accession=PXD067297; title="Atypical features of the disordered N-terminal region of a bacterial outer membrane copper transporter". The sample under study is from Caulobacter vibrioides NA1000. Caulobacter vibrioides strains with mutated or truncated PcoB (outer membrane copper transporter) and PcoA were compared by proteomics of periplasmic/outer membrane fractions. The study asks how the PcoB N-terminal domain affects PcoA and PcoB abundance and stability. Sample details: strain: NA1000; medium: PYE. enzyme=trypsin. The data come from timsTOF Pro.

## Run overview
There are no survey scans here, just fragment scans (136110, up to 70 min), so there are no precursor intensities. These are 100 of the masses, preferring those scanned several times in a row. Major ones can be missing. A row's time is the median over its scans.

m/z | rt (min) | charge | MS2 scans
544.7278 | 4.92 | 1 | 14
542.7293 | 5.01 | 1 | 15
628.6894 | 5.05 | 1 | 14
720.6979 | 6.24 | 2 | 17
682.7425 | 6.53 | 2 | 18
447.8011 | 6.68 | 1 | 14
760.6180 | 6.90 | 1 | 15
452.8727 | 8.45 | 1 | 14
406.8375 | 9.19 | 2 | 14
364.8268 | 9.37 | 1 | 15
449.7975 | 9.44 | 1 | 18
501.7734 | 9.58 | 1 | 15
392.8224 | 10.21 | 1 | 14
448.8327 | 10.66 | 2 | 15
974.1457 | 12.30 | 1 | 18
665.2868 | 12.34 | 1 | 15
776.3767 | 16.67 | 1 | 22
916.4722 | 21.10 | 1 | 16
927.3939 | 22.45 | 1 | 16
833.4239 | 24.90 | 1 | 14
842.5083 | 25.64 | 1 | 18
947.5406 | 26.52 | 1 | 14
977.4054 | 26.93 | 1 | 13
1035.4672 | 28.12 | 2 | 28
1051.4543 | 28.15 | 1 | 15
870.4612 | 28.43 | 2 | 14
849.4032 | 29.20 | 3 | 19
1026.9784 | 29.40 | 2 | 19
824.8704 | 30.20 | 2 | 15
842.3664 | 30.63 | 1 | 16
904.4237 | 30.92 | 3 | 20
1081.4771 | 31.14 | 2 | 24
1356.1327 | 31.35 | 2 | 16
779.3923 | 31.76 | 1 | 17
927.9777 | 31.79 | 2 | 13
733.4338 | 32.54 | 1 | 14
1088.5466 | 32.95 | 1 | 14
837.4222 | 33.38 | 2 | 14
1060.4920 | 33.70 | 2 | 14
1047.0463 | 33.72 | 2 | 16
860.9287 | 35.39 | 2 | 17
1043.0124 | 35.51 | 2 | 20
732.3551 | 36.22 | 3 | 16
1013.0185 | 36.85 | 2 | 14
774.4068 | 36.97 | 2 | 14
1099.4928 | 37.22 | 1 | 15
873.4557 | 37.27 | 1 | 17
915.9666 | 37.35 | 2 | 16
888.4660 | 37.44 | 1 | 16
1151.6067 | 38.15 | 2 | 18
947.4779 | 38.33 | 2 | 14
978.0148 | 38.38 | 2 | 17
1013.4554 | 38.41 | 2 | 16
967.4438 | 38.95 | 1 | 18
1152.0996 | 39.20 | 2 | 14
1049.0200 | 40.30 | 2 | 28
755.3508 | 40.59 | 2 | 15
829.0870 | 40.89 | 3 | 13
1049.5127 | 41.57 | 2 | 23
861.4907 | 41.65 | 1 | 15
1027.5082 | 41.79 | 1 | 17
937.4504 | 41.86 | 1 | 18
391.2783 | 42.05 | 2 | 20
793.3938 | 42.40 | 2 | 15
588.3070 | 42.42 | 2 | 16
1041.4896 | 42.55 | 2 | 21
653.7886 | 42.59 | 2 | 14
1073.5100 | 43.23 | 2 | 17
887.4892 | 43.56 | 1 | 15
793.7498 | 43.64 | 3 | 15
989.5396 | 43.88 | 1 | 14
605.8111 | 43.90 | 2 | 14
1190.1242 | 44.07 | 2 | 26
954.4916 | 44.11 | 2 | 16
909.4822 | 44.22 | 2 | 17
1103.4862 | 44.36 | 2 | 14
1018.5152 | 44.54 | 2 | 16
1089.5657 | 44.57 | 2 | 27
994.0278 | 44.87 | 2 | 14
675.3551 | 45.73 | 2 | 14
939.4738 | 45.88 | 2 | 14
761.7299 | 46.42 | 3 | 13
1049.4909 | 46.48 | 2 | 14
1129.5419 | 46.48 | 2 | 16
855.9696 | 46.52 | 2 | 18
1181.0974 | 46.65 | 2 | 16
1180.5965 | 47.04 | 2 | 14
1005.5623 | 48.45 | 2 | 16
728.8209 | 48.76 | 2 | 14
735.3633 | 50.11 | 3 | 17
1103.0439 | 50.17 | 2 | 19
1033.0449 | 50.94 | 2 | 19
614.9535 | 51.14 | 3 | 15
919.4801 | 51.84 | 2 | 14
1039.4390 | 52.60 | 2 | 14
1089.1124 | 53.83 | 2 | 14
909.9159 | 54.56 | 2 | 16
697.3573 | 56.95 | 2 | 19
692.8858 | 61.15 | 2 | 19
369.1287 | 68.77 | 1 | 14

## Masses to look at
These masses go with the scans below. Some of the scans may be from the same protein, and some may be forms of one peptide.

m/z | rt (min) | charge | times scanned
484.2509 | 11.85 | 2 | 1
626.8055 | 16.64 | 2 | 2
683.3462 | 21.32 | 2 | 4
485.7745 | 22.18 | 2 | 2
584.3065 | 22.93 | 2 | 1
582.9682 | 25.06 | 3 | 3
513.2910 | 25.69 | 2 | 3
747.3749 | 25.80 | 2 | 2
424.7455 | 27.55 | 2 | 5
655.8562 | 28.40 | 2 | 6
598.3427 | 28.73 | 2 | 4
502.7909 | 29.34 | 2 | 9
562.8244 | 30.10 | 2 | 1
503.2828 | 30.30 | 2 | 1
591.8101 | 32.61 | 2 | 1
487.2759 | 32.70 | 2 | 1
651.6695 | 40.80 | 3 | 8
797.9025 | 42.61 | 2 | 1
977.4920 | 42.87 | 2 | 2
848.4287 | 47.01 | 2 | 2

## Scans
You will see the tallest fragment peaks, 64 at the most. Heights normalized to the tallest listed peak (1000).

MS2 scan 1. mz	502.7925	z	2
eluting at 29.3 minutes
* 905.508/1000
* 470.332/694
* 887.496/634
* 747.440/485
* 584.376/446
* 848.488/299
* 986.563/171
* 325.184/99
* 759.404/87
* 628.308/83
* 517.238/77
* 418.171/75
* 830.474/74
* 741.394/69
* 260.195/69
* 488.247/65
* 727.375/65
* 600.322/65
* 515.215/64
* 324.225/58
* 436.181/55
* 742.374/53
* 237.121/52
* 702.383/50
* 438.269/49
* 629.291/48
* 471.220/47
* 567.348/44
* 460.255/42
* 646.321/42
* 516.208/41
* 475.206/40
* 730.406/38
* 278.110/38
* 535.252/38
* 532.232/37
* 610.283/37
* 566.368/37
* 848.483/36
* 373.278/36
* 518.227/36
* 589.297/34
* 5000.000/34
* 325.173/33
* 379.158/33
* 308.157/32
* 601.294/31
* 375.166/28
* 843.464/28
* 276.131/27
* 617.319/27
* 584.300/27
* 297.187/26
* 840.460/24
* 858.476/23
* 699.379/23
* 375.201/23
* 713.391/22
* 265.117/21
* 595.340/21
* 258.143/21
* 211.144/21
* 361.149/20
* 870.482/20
Peak identities: y2+ +LK at 260.195; y3+ +L at 373.278; y4+ +P at 470.332; y5+ +N at 584.376; y6+ +Y at 747.440; y7+ +T at 848.488; y8+ +G at 905.508; b3+ +VGT at 258.143; b5+ +YN at 535.252; b8+ +PLL at 858.476; y5-NH3+ at 567.348; y6-NH3+ at 730.406; y7-H2O+ at 830.474; y8-H2O+ at 887.496; b5-H2O+ at 517.238; b5-NH3+ at 518.227; b7-H2O+ at 727.375; b8-H2O+ at 840.460; PL internal at 211.144; TY-CO internal at 237.121; TY internal at 265.117; PLL internal at 324.225; NPL internal at 325.184; TYN-H2O internal at 361.149; YNP internal at 375.166; TYN internal at 379.158; GTYN internal at 436.181; NPLL internal at 438.269; YNPL internal at 488.247
Candidates:
#1 VGTYNPLLK - 0.99
From: Small ribosomal subunit protein bS16 (rpsP, B8GVS9)

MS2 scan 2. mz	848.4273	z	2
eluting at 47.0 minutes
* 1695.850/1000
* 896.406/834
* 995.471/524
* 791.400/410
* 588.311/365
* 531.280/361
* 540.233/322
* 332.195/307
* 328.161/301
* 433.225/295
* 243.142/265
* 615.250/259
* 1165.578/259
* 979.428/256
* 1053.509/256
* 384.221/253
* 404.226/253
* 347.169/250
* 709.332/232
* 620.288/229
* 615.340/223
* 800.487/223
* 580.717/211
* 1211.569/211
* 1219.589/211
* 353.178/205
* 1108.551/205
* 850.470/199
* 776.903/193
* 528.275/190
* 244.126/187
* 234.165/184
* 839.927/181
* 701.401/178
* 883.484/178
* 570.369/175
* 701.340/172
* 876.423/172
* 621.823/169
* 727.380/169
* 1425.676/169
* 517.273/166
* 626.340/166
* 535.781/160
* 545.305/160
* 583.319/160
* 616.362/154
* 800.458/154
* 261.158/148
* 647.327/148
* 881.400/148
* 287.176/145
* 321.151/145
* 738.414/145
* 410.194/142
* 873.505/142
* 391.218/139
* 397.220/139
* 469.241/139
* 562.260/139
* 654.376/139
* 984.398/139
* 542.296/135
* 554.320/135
Peak identities: y8+ at 896.406; y9+ +V at 995.471; y10+ +L at 1108.551; y11+ +G at 1165.578; y12++ +Q at 647.327; b2+ +FL at 261.158; b3+ +A at 332.195; b6+ +AQG at 588.311; b7+ +L at 701.401; b8+ +V at 800.458; precursor-NH3++ at 839.927; precursor+ at 1695.850; AAQG internal at 328.161; LAAQ internal at 384.221
Candidates:
#1 FLAAQGLVAWTHGNNP - 0.85
From: Small ribosomal subunit protein bS16 (rpsP, B8GVS9)

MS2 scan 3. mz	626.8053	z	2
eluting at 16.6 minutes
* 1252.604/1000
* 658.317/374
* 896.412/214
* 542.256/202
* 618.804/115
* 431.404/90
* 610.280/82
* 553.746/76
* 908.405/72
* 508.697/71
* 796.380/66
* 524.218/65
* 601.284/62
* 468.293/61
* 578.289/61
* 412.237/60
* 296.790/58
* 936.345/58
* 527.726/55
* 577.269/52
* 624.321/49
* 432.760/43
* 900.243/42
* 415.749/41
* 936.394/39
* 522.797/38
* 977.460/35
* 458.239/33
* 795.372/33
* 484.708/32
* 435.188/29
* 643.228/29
Peak identities: y5+ at 601.284; y6+ +G at 658.317; y7+ +H at 795.372; y8+ +T at 896.412; y10++ +AW at 577.269; b4+ at 458.239; b9+ at 977.460; b10++ +E at 553.746; precursor+ at 1252.604
Candidates:
#1 VAWTHGNNPEK - 0.99
From: Small ribosomal subunit protein bS16 (rpsP, B8GVS9)

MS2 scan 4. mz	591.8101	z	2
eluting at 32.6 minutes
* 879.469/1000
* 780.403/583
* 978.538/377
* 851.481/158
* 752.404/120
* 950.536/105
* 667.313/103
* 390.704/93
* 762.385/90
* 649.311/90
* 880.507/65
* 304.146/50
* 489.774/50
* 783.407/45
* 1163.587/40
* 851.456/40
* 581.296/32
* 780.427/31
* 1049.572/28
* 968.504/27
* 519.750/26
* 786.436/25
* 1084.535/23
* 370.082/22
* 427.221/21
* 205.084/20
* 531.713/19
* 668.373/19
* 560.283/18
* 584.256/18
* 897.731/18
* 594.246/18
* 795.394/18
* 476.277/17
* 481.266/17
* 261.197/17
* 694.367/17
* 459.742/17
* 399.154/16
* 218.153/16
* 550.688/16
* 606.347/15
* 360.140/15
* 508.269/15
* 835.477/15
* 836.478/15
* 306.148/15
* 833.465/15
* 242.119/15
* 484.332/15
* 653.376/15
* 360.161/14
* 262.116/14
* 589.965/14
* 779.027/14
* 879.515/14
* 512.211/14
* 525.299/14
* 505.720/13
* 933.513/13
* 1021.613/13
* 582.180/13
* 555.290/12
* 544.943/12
Peak identities: y2+ +AD at 205.084; y3+ +V at 304.146; b5+ at 667.313; b6+ +I at 780.403; b6++ at 390.704; b7+ +V at 879.469; b8+ +V at 978.538; b8++ at 489.774; b9+ +A at 1049.572; b9++ at 525.299; b5-H2O+ at 649.311; b6-H2O+ at 762.385; b8-NH3++ at 481.266; a6+ at 752.404; a8+ at 950.536
Candidates:
#1 RPYYSIVVAD - 0.98
From: Small ribosomal subunit protein bS16 (rpsP, B8GVS9)

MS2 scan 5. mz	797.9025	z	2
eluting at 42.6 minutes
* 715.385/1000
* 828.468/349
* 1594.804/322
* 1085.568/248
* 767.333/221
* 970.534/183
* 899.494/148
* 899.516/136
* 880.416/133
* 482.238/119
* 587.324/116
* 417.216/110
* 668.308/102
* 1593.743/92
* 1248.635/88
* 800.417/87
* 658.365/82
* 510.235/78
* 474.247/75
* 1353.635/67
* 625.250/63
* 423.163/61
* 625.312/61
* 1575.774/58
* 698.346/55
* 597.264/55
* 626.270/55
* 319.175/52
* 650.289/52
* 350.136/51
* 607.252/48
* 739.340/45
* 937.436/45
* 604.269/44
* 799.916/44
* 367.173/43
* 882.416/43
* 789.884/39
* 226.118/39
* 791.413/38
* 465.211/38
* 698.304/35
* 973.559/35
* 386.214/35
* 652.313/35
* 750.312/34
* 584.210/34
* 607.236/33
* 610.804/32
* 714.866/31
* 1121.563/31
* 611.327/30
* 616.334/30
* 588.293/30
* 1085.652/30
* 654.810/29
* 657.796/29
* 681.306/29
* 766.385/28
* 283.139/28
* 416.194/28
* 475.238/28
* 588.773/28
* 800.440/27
Peak identities: y3+ +NQR at 417.216; y4+ +G at 474.247; y5+ +L at 587.324; y6+ +A at 658.365; y7+ +G at 715.385; y8+ +L at 828.468; y9+ +A at 899.516; y10+ +A at 970.534; y11+ +D at 1085.568; y12+ +Y at 1248.635; y13++ +F at 698.346; b5+ at 510.235; b6+ +D at 625.250; b8+ +AA at 767.333; b9+ +L at 880.416; b10+ +G at 937.436; b12+ +AL at 1121.563; b6-H2O+ at 607.252; a5+ at 482.238; a6+ at 597.264; a8+ at 739.340; precursor+ at 1594.804; YDA internal at 350.136
Candidates:
#1 AGAFYDAALGALGNQR - 0.99
From: Glyoxalase family protein (CCNA_02610, A0A0H3CB31)

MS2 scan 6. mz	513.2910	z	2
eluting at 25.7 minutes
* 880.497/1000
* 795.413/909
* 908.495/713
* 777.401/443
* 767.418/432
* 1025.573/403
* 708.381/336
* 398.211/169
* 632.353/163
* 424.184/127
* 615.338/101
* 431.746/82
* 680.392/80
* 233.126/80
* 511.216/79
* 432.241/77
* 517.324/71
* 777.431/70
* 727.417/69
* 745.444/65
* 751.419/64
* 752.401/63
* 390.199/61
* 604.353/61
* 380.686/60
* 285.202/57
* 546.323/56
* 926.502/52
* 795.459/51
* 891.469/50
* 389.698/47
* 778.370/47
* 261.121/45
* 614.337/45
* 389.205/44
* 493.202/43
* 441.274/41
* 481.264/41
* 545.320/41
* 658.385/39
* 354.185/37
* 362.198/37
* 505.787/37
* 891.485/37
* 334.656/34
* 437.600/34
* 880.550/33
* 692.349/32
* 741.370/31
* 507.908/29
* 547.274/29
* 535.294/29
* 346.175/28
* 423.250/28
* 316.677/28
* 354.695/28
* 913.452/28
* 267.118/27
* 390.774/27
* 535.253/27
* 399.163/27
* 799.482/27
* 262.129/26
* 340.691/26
Peak identities: y4+ at 481.264; b2+ +KR at 285.202; b4+ +PY at 545.320; b5+ +Y at 708.381; b5++ at 354.695; b6+ +S at 795.413; b6++ at 398.211; b7+ +I at 908.495; b6-H2O+ at 777.401; b6-H2O++ at 389.205; b6-NH3++ at 389.698; b7-NH3+ at 891.469; a4+ at 517.324; a6+ at 767.418; a7+ at 880.497; precursor+ at 1025.573; PY-CO internal at 233.126; PY internal at 261.121; PYY internal at 424.184; PYYS internal at 511.216
Candidates:
#1 KRPYYSIV - 0.95
From: Small ribosomal subunit protein bS16 (rpsP, B8GVS9)

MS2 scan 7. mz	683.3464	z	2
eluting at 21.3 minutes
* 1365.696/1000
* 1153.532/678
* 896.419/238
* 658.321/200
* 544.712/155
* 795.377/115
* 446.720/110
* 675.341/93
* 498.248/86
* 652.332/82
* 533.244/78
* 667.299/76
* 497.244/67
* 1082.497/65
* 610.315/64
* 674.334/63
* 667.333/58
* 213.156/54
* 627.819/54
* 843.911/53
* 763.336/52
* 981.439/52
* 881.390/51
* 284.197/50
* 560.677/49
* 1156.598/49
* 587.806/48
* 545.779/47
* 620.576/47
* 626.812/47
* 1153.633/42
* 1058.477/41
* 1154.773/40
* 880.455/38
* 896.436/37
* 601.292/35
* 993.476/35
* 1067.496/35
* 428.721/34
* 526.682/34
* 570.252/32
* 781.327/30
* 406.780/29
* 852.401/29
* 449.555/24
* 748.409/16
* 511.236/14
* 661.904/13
Relative to scan 3, this peptide measures about 113.08 Da heavier. The peaks in common include that scan's y5+, y6+, y7+ and y8+.
Peak identities: y5+ at 601.292; y6+ +G at 658.321; y7+ +H at 795.377; y8+ +T at 896.419; y9+ +W at 1082.497; y10+ +A at 1153.532; y11++ +V at 626.812; b2+ +LV at 213.156; b3+ +A at 284.197; b9+ at 993.476; b9++ at 497.244; b10++ +P at 545.779; y9-NH3++ at 533.244; precursor-H2O++ at 674.334; precursor+ at 1365.696
Candidates:
#1 LVAWTHGNNPEK - 0.99
From: Small ribosomal subunit protein bS16 (rpsP, B8GVS9)

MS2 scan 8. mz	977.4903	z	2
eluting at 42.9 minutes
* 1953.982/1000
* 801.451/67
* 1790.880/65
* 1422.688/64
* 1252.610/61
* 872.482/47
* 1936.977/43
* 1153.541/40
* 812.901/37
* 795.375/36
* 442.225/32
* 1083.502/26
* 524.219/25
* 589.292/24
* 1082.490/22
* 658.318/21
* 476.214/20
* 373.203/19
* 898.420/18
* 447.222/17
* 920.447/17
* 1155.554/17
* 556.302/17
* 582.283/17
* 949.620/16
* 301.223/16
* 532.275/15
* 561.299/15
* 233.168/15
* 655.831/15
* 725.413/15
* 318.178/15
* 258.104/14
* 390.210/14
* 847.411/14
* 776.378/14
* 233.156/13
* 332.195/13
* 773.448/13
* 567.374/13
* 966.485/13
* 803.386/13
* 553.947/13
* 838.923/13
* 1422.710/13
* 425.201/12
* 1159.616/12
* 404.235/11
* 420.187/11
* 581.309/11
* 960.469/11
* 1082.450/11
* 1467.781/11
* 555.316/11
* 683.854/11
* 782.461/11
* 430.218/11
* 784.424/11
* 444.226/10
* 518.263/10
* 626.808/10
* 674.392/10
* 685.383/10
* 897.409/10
Compared with scan 7, this peptide measures about 588.29 Da heavier. The peaks in common include scan 7's y6+, y7+, y9+, y10+ and y11++. Moved by the same mass: scan 7's b2+ to 801.451 (b8+ here), b3+ to 872.482 (b9+ here).
Peak identities: y3+ +PEK at 373.203; y6+ +GNN at 658.318; y7+ +H at 795.375; y9+ +WT at 1082.490; y10+ +A at 1153.541; y11+ +V at 1252.610; y11++ at 626.808; y13+ +GL at 1422.710; y14++ +Q[Deamidated] at 776.378; y16++ +AA at 847.411; b3+ +FLA at 332.195; b5+ +AQ[Deamidated] at 532.275; b6+ +G at 589.292; b8+ +LV at 801.451; b9+ +A at 872.482; b11+ +WT at 1159.616; y15-NH3++ at 803.386; b8-NH3+ at 784.424; b17-NH3+ at 1790.880; a2+ at 233.168; a6+ at 561.299; precursor+ at 1953.982; y9+ iso1 at 1083.502
Candidates:
#1 FLAAQ[Deamidated]GLVAWTHGNNPEK - 0.99
From: Small ribosomal subunit protein bS16 (rpsP, B8GVS9)

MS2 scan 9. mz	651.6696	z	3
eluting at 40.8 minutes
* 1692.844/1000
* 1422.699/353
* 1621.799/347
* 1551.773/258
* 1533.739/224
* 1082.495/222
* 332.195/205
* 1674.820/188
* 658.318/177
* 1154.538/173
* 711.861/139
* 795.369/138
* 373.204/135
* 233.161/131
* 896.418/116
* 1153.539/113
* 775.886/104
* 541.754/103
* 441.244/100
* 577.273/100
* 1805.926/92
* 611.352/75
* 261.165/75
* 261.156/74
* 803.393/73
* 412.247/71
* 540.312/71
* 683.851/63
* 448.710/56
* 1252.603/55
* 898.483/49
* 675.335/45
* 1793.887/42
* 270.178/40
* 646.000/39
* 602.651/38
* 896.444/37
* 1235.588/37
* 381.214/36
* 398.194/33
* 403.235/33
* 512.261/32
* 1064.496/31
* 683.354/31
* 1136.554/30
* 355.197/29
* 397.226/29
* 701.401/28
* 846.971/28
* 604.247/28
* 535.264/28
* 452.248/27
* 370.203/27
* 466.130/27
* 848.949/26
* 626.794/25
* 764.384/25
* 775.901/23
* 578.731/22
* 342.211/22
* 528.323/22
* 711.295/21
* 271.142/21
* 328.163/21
Compared with scan 8, this peptide measures about 0.98 Da lighter. The peaks in common include that scan's b3+, y3+, y6+, y7+, y9+, y10+, y11+ and y13+. Shifted by that mass, divided by the ion's charge: that scan's y14++ to 775.886.
Peak identities: y3+ +PEK at 373.204; y6+ +GNN at 658.318; y7+ +H at 795.369; y7++ at 398.194; y8+ +T at 896.418; y8++ at 448.710; y9+ +W at 1082.495; y9++ at 541.754; y10+ +A at 1153.539; y10++ at 577.273; y11+ +V at 1252.603; y12++ +L at 683.354; y13+ +G at 1422.699; y13++ at 711.861; y14++ +Q at 775.886; y15+ +A at 1621.799; y16+ +A at 1692.844; y17+ +L at 1805.926; y17+++ at 602.651; b2+ +FL at 261.156; b3+ +A at 332.195; b4+ +A at 403.235; b7+ +QGL at 701.401; y3-H2O+ at 355.197; y9-H2O+ at 1064.496; y11-NH3+ at 1235.588; y14-NH3+ at 1533.739; y16-H2O+ at 1674.820; a2+ at 233.161; precursor-NH3+++ at 646.000; GLV internal at 270.178; AAQG internal at 328.163
Candidates:
#1 FLAAQGLVAWTHGNNPEK - 0.99
From: Small ribosomal subunit protein bS16 (rpsP, B8GVS9)

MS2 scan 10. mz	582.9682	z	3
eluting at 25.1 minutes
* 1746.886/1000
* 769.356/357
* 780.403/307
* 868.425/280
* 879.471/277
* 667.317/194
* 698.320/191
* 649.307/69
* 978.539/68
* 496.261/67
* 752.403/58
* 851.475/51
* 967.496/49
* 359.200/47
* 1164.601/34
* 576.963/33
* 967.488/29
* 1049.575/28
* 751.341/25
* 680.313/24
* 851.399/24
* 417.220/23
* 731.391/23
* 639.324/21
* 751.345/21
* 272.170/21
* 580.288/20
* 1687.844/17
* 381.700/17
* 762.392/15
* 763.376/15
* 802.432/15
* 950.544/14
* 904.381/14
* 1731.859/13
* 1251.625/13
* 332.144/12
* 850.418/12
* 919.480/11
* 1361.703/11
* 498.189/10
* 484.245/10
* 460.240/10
Compared with scan 4, the neutral mass is about 564.28 Da heavier. Shared peaks include that scan's b5+, b6+, b7+, b8+ and b9+. Moved by the same mass: scan 4's y2+ to 769.356 (y7+ here), y3+ to 868.425 (y8+ here).
Peak identities: y2+ +PR at 272.170; y3+ +S at 359.200; y4+ +H at 496.261; y6+ +DS at 698.320; y7+ +A at 769.356; y8+ +V at 868.425; y9+ +V at 967.496; y9++ at 484.245; b3+ +RPY at 417.220; b4+ +Y at 580.288; b5+ +S at 667.317; b6+ +I at 780.403; b7+ +V at 879.471; b8+ +V at 978.539; b9+ +A at 1049.575; b10+ +D at 1164.601; b11+ +S at 1251.625; y6-H2O+ at 680.313; y7-H2O+ at 751.345; y8-H2O+ at 850.418; y8-NH3+ at 851.399; b5-H2O+ at 649.307; b6-H2O+ at 762.392; b6-NH3+ at 763.376; b6-H2O++ at 381.700; a5+ at 639.324; a6+ at 752.403; a7+ at 851.475; a8+ at 950.544; precursor-H2O+++ at 576.963; precursor+ at 1746.886
Candidates:
#1 RPYYSIVVADSHSPR - 0.99
From: Small ribosomal subunit protein bS16 (rpsP, B8GVS9)

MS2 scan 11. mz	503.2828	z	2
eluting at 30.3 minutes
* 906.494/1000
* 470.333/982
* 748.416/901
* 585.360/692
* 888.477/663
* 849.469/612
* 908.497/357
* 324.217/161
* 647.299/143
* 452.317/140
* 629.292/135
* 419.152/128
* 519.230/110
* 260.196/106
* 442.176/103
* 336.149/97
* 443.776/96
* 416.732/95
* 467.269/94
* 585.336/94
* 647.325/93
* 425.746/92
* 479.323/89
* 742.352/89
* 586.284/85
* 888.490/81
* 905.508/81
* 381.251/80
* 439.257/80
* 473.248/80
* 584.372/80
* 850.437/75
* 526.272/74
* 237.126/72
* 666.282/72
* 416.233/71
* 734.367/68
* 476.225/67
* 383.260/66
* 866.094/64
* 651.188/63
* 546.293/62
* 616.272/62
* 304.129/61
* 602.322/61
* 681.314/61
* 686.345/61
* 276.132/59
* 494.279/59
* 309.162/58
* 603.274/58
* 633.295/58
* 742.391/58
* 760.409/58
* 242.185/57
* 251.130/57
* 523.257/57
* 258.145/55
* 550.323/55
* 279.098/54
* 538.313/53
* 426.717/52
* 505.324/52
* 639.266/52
Compared with scan 1, the neutral mass is about 0.98 Da heavier. Shared peaks include that scan's b3+, y2+ and y4+. Moved by the same mass: that scan's y5+ to 585.360, y6+ to 748.416, y7+ to 849.469, y8+ to 906.494.
Peak identities: y2+ +LK at 260.196; y4+ +PL at 470.333; y5+ +N[Deamidated] at 585.360; y6+ +Y at 748.416; y7+ +T at 849.469; y8+ +G at 906.494; b3+ +VGT at 258.145; b6+ +YN[Deamidated]P at 633.295; y2-H2O+ at 242.185; y7-H2O++ at 416.233; y7-NH3++ at 416.732; y8-H2O+ at 888.477; precursor-H2O++ at 494.279; YN[Deamidated] internal at 279.098; N[Deamidated]PLL internal at 439.257
Candidates:
#1 VGTYN[Deamidated]PLLK - 0.99
From: Small ribosomal subunit protein bS16 (rpsP, B8GVS9)

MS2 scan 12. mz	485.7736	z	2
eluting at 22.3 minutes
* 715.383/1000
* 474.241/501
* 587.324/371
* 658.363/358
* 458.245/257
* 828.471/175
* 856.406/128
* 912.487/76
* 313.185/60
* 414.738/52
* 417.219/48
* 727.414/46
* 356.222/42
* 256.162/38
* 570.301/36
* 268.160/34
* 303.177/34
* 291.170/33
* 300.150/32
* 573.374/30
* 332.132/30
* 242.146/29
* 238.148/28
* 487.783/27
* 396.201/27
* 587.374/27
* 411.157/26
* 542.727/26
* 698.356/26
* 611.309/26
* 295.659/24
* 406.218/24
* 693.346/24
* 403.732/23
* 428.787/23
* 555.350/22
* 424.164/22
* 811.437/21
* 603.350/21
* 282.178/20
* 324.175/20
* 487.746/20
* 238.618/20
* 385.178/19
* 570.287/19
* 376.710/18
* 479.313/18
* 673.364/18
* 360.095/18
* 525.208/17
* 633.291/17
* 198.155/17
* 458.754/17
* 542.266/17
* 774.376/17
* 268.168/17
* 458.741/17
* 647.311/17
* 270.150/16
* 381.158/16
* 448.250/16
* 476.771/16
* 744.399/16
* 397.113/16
Relative to scan 5, this peptide measures about 624.26 Da lighter. Shared peaks include scan 5's y3+, y4+, y5+, y6+, y7+ and y8+. Shifted by that mass: that scan's b9+ to 256.162 (b3+ here), b10+ to 313.185 (b4+ here).
Peak identities: y2+ +QR at 303.177; y3+ +N at 417.219; y4+ +G at 474.241; y5+ +L at 587.324; y6+ +A at 658.363; y7+ +G at 715.383; y8+ +L at 828.471; y8++ at 414.738; b3+ +AAL at 256.162; b4+ +G at 313.185; y5-NH3+ at 570.301; y7-NH3+ at 698.356; y8-NH3+ at 811.437; y8-NH3++ at 406.218; precursor-H2O++ at 476.771
Candidates:
#1 AALGALGNQR - 0.99
From: Glyoxalase family protein (CCNA_02610, A0A0H3CB31)

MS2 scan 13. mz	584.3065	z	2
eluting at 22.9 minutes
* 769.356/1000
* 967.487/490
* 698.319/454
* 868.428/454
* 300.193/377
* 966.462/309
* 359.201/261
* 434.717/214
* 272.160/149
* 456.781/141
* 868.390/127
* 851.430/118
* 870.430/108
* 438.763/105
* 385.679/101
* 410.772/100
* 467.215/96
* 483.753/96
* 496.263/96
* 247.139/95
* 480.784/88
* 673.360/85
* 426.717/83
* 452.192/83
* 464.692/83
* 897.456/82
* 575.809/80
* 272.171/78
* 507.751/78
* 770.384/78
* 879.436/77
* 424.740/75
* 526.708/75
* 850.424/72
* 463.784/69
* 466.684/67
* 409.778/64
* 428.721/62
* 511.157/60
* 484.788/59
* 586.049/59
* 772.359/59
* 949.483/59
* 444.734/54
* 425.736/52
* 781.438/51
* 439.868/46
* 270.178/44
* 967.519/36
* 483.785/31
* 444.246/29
Against scan 10, this peptide measures about 579.28 Da lighter. Recurring here: scan 10's y2+, y3+, y4+, y6+, y7+, y8+ and y9+. Moved by the same mass: scan 10's b7+ to 300.193 (b3+ here).
Peak identities: y2+ +PR at 272.171; y3+ +S at 359.201; y4+ +H at 496.263; y6+ +DS at 698.319; y7+ +A at 769.356; y8+ +V at 868.428; y8++ at 434.717; y9+ +V at 967.487; b3+ +SIV at 300.193; y8-H2O+ at 850.424; y9-H2O+ at 949.483; VVA internal at 270.178
Candidates:
#1 SIVVADSHSPR - 0.99
From: Small ribosomal subunit protein bS16 (rpsP, B8GVS9)

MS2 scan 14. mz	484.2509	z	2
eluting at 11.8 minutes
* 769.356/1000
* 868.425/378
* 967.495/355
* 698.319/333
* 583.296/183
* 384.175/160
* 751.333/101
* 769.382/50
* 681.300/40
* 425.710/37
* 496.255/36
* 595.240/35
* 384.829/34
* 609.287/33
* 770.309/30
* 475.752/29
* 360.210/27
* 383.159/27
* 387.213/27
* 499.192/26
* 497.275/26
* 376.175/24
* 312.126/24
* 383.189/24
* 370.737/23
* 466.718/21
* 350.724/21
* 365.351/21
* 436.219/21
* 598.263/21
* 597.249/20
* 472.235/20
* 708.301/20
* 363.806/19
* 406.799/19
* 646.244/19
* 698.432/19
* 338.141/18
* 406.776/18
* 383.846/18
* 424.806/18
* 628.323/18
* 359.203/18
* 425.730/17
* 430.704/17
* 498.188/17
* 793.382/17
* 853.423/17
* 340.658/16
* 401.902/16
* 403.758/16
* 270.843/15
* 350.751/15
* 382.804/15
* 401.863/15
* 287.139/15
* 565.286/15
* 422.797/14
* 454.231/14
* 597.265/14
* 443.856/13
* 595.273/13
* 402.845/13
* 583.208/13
Compared with scan 13, the neutral mass is about 200.11 Da lighter. Recurring here: that scan's y3+, y6+, y7+ and y8+.
Peak identities: y3+ +SPR at 359.203; y5+ +SH at 583.296; y6+ +D at 698.319; y7+ +A at 769.356; y8+ +V at 868.425; b5+ at 472.235; b8+ +HSP at 793.382; y5-H2O+ at 565.286; y6-H2O++ at 340.658; y7-H2O++ at 376.175; y8-H2O++ at 425.710; b5-H2O+ at 454.231; precursor+ at 967.495
Candidates:
#1 VVADSHSPR - 0.99
From: Small ribosomal subunit protein bS16 (rpsP, B8GVS9)

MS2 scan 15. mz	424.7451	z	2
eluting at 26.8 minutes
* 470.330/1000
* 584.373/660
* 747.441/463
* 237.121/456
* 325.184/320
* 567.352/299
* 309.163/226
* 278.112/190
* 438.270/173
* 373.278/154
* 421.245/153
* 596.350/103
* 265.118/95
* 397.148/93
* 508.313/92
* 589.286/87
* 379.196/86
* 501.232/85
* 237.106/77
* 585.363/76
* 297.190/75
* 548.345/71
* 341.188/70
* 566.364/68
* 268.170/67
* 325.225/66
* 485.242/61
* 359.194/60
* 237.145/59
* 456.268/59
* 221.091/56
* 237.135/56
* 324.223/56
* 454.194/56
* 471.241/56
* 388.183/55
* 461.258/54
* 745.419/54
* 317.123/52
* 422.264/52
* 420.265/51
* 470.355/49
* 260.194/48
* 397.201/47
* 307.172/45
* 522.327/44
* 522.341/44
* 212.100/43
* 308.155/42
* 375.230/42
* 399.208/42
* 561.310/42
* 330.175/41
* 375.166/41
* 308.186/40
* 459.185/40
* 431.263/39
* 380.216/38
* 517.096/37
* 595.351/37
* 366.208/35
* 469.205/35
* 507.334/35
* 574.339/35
Relative to scan 1, this peptide measures about 156.09 Da lighter. Recurring here: that scan's y2+, y3+, y4+, y5+ and y6+.
Peak identities: y2+ +LK at 260.194; y3+ +L at 373.278; y4+ +P at 470.330; y5+ +N at 584.373; y6+ +Y at 747.441; b2+ +TY at 265.118; b5+ +NPL at 589.286; y5-NH3+ at 567.352; b4-NH3+ at 459.185; a2+ at 237.121; NP internal at 212.100; YN internal at 278.112; PLL internal at 324.223; NPL internal at 325.184; YNP internal at 375.166; NPLL internal at 438.270
Candidates:
#1 TYNPLLK - 0.99
From: Small ribosomal subunit protein bS16 (rpsP, B8GVS9)

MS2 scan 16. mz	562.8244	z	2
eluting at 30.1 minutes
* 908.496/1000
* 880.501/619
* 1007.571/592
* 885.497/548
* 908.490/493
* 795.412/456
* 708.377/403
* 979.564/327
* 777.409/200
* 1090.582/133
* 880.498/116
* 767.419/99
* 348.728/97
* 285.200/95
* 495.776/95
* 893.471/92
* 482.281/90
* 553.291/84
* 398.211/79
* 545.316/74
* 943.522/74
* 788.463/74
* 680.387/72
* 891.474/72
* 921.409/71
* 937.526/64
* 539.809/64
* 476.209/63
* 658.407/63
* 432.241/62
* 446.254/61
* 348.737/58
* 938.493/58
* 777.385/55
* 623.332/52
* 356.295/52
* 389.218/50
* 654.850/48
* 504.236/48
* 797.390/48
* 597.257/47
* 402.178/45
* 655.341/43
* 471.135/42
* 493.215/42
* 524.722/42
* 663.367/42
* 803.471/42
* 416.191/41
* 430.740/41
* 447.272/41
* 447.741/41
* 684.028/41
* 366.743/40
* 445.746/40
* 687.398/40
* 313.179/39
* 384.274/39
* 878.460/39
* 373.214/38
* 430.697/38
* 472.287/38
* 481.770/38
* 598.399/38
Against scan 6, the neutral mass is about 99.07 Da heavier. The peaks in common include scan 6's b2+, b4+, b5+, b6+, b6++ and b7+.
Peak identities: b2+ +KR at 285.200; b4+ +PY at 545.316; b5+ +Y at 708.377; b6+ +S at 795.412; b6++ at 398.211; b7+ +I at 908.496; b8+ +V at 1007.571; b6-H2O+ at 777.409; b7-NH3+ at 891.474; b7-H2O++ at 445.746; b8-NH3++ at 495.776; a5+ at 680.387; a6+ at 767.419; a7+ at 880.501; a8+ at 979.564
Candidates:
#1 KRPYYSIVV - 0.95
From: Small ribosomal subunit protein bS16 (rpsP, B8GVS9)

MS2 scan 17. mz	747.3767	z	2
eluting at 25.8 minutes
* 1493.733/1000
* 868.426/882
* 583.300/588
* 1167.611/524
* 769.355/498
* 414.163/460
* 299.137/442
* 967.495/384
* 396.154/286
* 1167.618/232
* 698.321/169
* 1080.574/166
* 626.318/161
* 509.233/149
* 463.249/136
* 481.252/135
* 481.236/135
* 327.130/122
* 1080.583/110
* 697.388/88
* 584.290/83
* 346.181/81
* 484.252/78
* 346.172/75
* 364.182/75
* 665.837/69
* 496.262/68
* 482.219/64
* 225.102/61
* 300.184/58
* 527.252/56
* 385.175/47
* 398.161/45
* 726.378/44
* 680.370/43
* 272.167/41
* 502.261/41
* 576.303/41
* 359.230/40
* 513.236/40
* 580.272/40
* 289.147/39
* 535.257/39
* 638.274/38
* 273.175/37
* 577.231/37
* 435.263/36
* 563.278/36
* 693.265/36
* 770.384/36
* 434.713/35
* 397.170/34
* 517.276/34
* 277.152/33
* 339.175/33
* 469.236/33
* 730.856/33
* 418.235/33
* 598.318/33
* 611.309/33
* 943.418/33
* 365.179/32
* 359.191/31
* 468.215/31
Compared with scan 10, this peptide measures about 253.14 Da lighter. The peaks in common include that scan's y2+, y4+, y6+, y7+, y8+, y9+ and y9++. Moved by the same mass: scan 10's b5+ to 414.163 (b3+ here), b6+ to 527.252 (b4+ here), b7+ to 626.318 (b5+ here).
Peak identities: y2+ +PR at 272.167; y4+ +HS at 496.262; y5+ +S at 583.300; y6+ +D at 698.321; y7+ +A at 769.355; y8+ +V at 868.426; y8++ at 434.713; y9+ +V at 967.495; y9++ at 484.252; y10+ +I at 1080.583; y11+ +S at 1167.611; y12++ +Y at 665.837; b2+ +YY at 327.130; b3+ +S at 414.163; b4+ +I at 527.252; b5+ +V at 626.318; b3-H2O+ at 396.154; b4-H2O+ at 509.233; a2+ at 299.137; precursor+ at 1493.733
Candidates:
#1 YYSIVVADSHSPR - 0.99
From: Small ribosomal subunit protein bS16 (rpsP, B8GVS9)

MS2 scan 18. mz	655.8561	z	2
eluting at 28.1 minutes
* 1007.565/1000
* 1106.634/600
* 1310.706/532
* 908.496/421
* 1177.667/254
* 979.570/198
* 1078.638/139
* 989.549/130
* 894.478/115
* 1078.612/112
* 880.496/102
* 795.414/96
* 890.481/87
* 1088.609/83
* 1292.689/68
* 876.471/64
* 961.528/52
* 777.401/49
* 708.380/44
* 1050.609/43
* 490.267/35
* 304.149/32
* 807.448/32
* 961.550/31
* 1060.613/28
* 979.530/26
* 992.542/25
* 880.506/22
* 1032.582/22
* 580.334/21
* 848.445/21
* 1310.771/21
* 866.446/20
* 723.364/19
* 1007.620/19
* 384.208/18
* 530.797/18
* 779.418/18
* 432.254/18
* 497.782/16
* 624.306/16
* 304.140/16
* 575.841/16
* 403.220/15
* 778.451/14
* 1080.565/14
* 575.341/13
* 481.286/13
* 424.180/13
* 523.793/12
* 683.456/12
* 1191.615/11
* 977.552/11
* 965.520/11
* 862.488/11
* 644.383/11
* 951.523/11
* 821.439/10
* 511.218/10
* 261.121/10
Against scan 4, this peptide measures about 128.09 Da heavier. The peaks in common include scan 4's y3+. Shifted by that mass: scan 4's b5+ to 795.414 (b6+ here), b6+ to 908.496 (b7+ here), b7+ to 1007.565 (b8+ here), b8+ to 1106.634 (b9+ here), b9+ to 1177.667 (b10+ here).
Peak identities: y3+ +VAD at 304.149; y4+ +V at 403.220; b5+ at 708.380; b6+ +S at 795.414; b7+ +I at 908.496; b8+ +V at 1007.565; b9+ +V at 1106.634; b10+ +A at 1177.667; b6-H2O+ at 777.401; b7-H2O+ at 890.481; b8-H2O+ at 989.549; b9-H2O+ at 1088.609; b10-H2O++ at 580.334; a7+ at 880.506; a8+ at 979.570; a9+ at 1078.638; precursor+ at 1310.706; PY internal at 261.121; PYYS internal at 511.218; PYYSI internal at 624.306
Candidates:
#1 KRPYYSIVVAD - 0.99
From: Small ribosomal subunit protein bS16 (rpsP, B8GVS9)

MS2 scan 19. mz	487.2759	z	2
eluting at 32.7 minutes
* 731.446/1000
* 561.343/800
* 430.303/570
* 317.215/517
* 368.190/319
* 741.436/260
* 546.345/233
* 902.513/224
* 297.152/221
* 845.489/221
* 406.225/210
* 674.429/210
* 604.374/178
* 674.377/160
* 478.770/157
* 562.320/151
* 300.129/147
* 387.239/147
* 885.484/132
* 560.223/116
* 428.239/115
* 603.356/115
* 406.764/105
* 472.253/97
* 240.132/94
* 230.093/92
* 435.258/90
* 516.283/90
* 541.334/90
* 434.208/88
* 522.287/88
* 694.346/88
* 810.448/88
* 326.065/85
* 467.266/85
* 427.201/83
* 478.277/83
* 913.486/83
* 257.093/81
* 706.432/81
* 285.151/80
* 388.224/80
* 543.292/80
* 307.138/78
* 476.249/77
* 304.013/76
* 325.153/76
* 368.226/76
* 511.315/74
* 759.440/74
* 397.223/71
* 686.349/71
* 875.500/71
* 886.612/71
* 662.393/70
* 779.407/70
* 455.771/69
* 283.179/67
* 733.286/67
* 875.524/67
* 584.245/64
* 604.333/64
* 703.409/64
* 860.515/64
Peak identities: y3+ +GLK at 317.215; y4+ +I at 430.303; y5+ +M at 561.343; y6+ +I at 674.429; y7+ +G at 731.446; y8+ +N at 845.489; y9+ +G at 902.513; b4+ at 300.129; y9-NH3+ at 885.484; precursor-H2O++ at 478.277; precursor-NH3++ at 478.770
Candidates:
#1 AGNGIMIGLK - 0.99
From: Glyoxalase family protein (CCNA_02610, A0A0H3CB31)

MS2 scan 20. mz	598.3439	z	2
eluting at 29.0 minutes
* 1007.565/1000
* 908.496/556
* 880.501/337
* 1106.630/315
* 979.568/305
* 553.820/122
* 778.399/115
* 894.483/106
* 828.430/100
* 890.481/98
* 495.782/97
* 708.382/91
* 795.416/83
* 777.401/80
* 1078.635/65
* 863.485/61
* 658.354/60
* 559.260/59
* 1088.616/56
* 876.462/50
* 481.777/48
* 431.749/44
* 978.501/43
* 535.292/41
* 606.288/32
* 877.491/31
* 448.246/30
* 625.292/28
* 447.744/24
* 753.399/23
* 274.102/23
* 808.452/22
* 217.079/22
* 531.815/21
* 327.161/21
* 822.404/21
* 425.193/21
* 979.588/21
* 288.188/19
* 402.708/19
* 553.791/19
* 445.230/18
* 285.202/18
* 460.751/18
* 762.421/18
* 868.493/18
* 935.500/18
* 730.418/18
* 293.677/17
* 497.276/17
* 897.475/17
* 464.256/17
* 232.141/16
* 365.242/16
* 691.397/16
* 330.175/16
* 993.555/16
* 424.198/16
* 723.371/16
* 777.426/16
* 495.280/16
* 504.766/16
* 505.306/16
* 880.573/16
Against scan 16, this peptide measures about 71.04 Da heavier. Recurring here: scan 16's b2+, b5+, b6+, b7+ and b8+.
Peak identities: y3+ +VVA at 288.188; b2+ +KR at 285.202; b5+ +PYY at 708.382; b6+ +S at 795.416; b7+ +I at 908.496; b8+ +V at 1007.565; b9+ +V at 1106.630; b9++ at 553.820; b6-H2O+ at 777.401; b7-H2O+ at 890.481; b8-H2O++ at 495.280; b9-H2O+ at 1088.616; a7+ at 880.501; a8+ at 979.568; a9+ at 1078.635; PYYSIV internal at 723.371
Candidates:
#1 KRPYYSIVVA - 0.99
From: Small ribosomal subunit protein bS16 (rpsP, B8GVS9)

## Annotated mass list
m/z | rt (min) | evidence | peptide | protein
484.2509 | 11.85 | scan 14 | VVADSHSPR | rpsP
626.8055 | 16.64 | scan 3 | VAWTHGNNPEK | rpsP
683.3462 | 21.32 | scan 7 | LVAWTHGNNPEK | rpsP
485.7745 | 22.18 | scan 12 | AALGALGNQR | Glyoxalase family protein (A0A0H3CB31)
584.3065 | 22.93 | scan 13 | SIVVADSHSPR | rpsP
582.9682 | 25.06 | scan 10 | RPYYSIVVADSHSPR | rpsP
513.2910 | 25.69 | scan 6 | KRPYYSIV | rpsP
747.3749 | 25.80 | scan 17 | YYSIVVADSHSPR | rpsP
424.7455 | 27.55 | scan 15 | TYNPLLK | rpsP
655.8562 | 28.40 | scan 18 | KRPYYSIVVAD | rpsP
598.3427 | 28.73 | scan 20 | KRPYYSIVVA | rpsP
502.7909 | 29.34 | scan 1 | VGTYNPLLK | rpsP
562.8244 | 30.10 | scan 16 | KRPYYSIVV | rpsP
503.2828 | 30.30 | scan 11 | VGTYN[Deamidated]PLLK | rpsP
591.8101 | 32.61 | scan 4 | RPYYSIVVAD | rpsP
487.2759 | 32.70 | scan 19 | AGNGIMIGLK | Glyoxalase family protein (A0A0H3CB31)
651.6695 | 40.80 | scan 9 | FLAAQGLVAWTHGNNPEK | rpsP
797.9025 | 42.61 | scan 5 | AGAFYDAALGALGNQR | Glyoxalase family protein (A0A0H3CB31)
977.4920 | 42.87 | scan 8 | FLAAQ[Deamidated]GLVAWTHGNNPEK | rpsP
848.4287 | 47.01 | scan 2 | FLAAQGLVAWTHGNNP | rpsP

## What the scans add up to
- Scans 1, 2, 3, 4, 6, 7, 8, 9, 10, 11, 13, 14, 15, 16, 17, 18 and 20: 15 peptides of Small ribosomal subunit protein bS16 (rpsP, B8GVS9). These scans cover residues 13-28, 36-44 and 75-92 of its 165 residues.
- Scans 5, 12 and 19: 3 peptides of Glyoxalase family protein (CCNA_02610, A0A0H3CB31). These scans cover residues 15-30 and 62-71 of its 125 residues.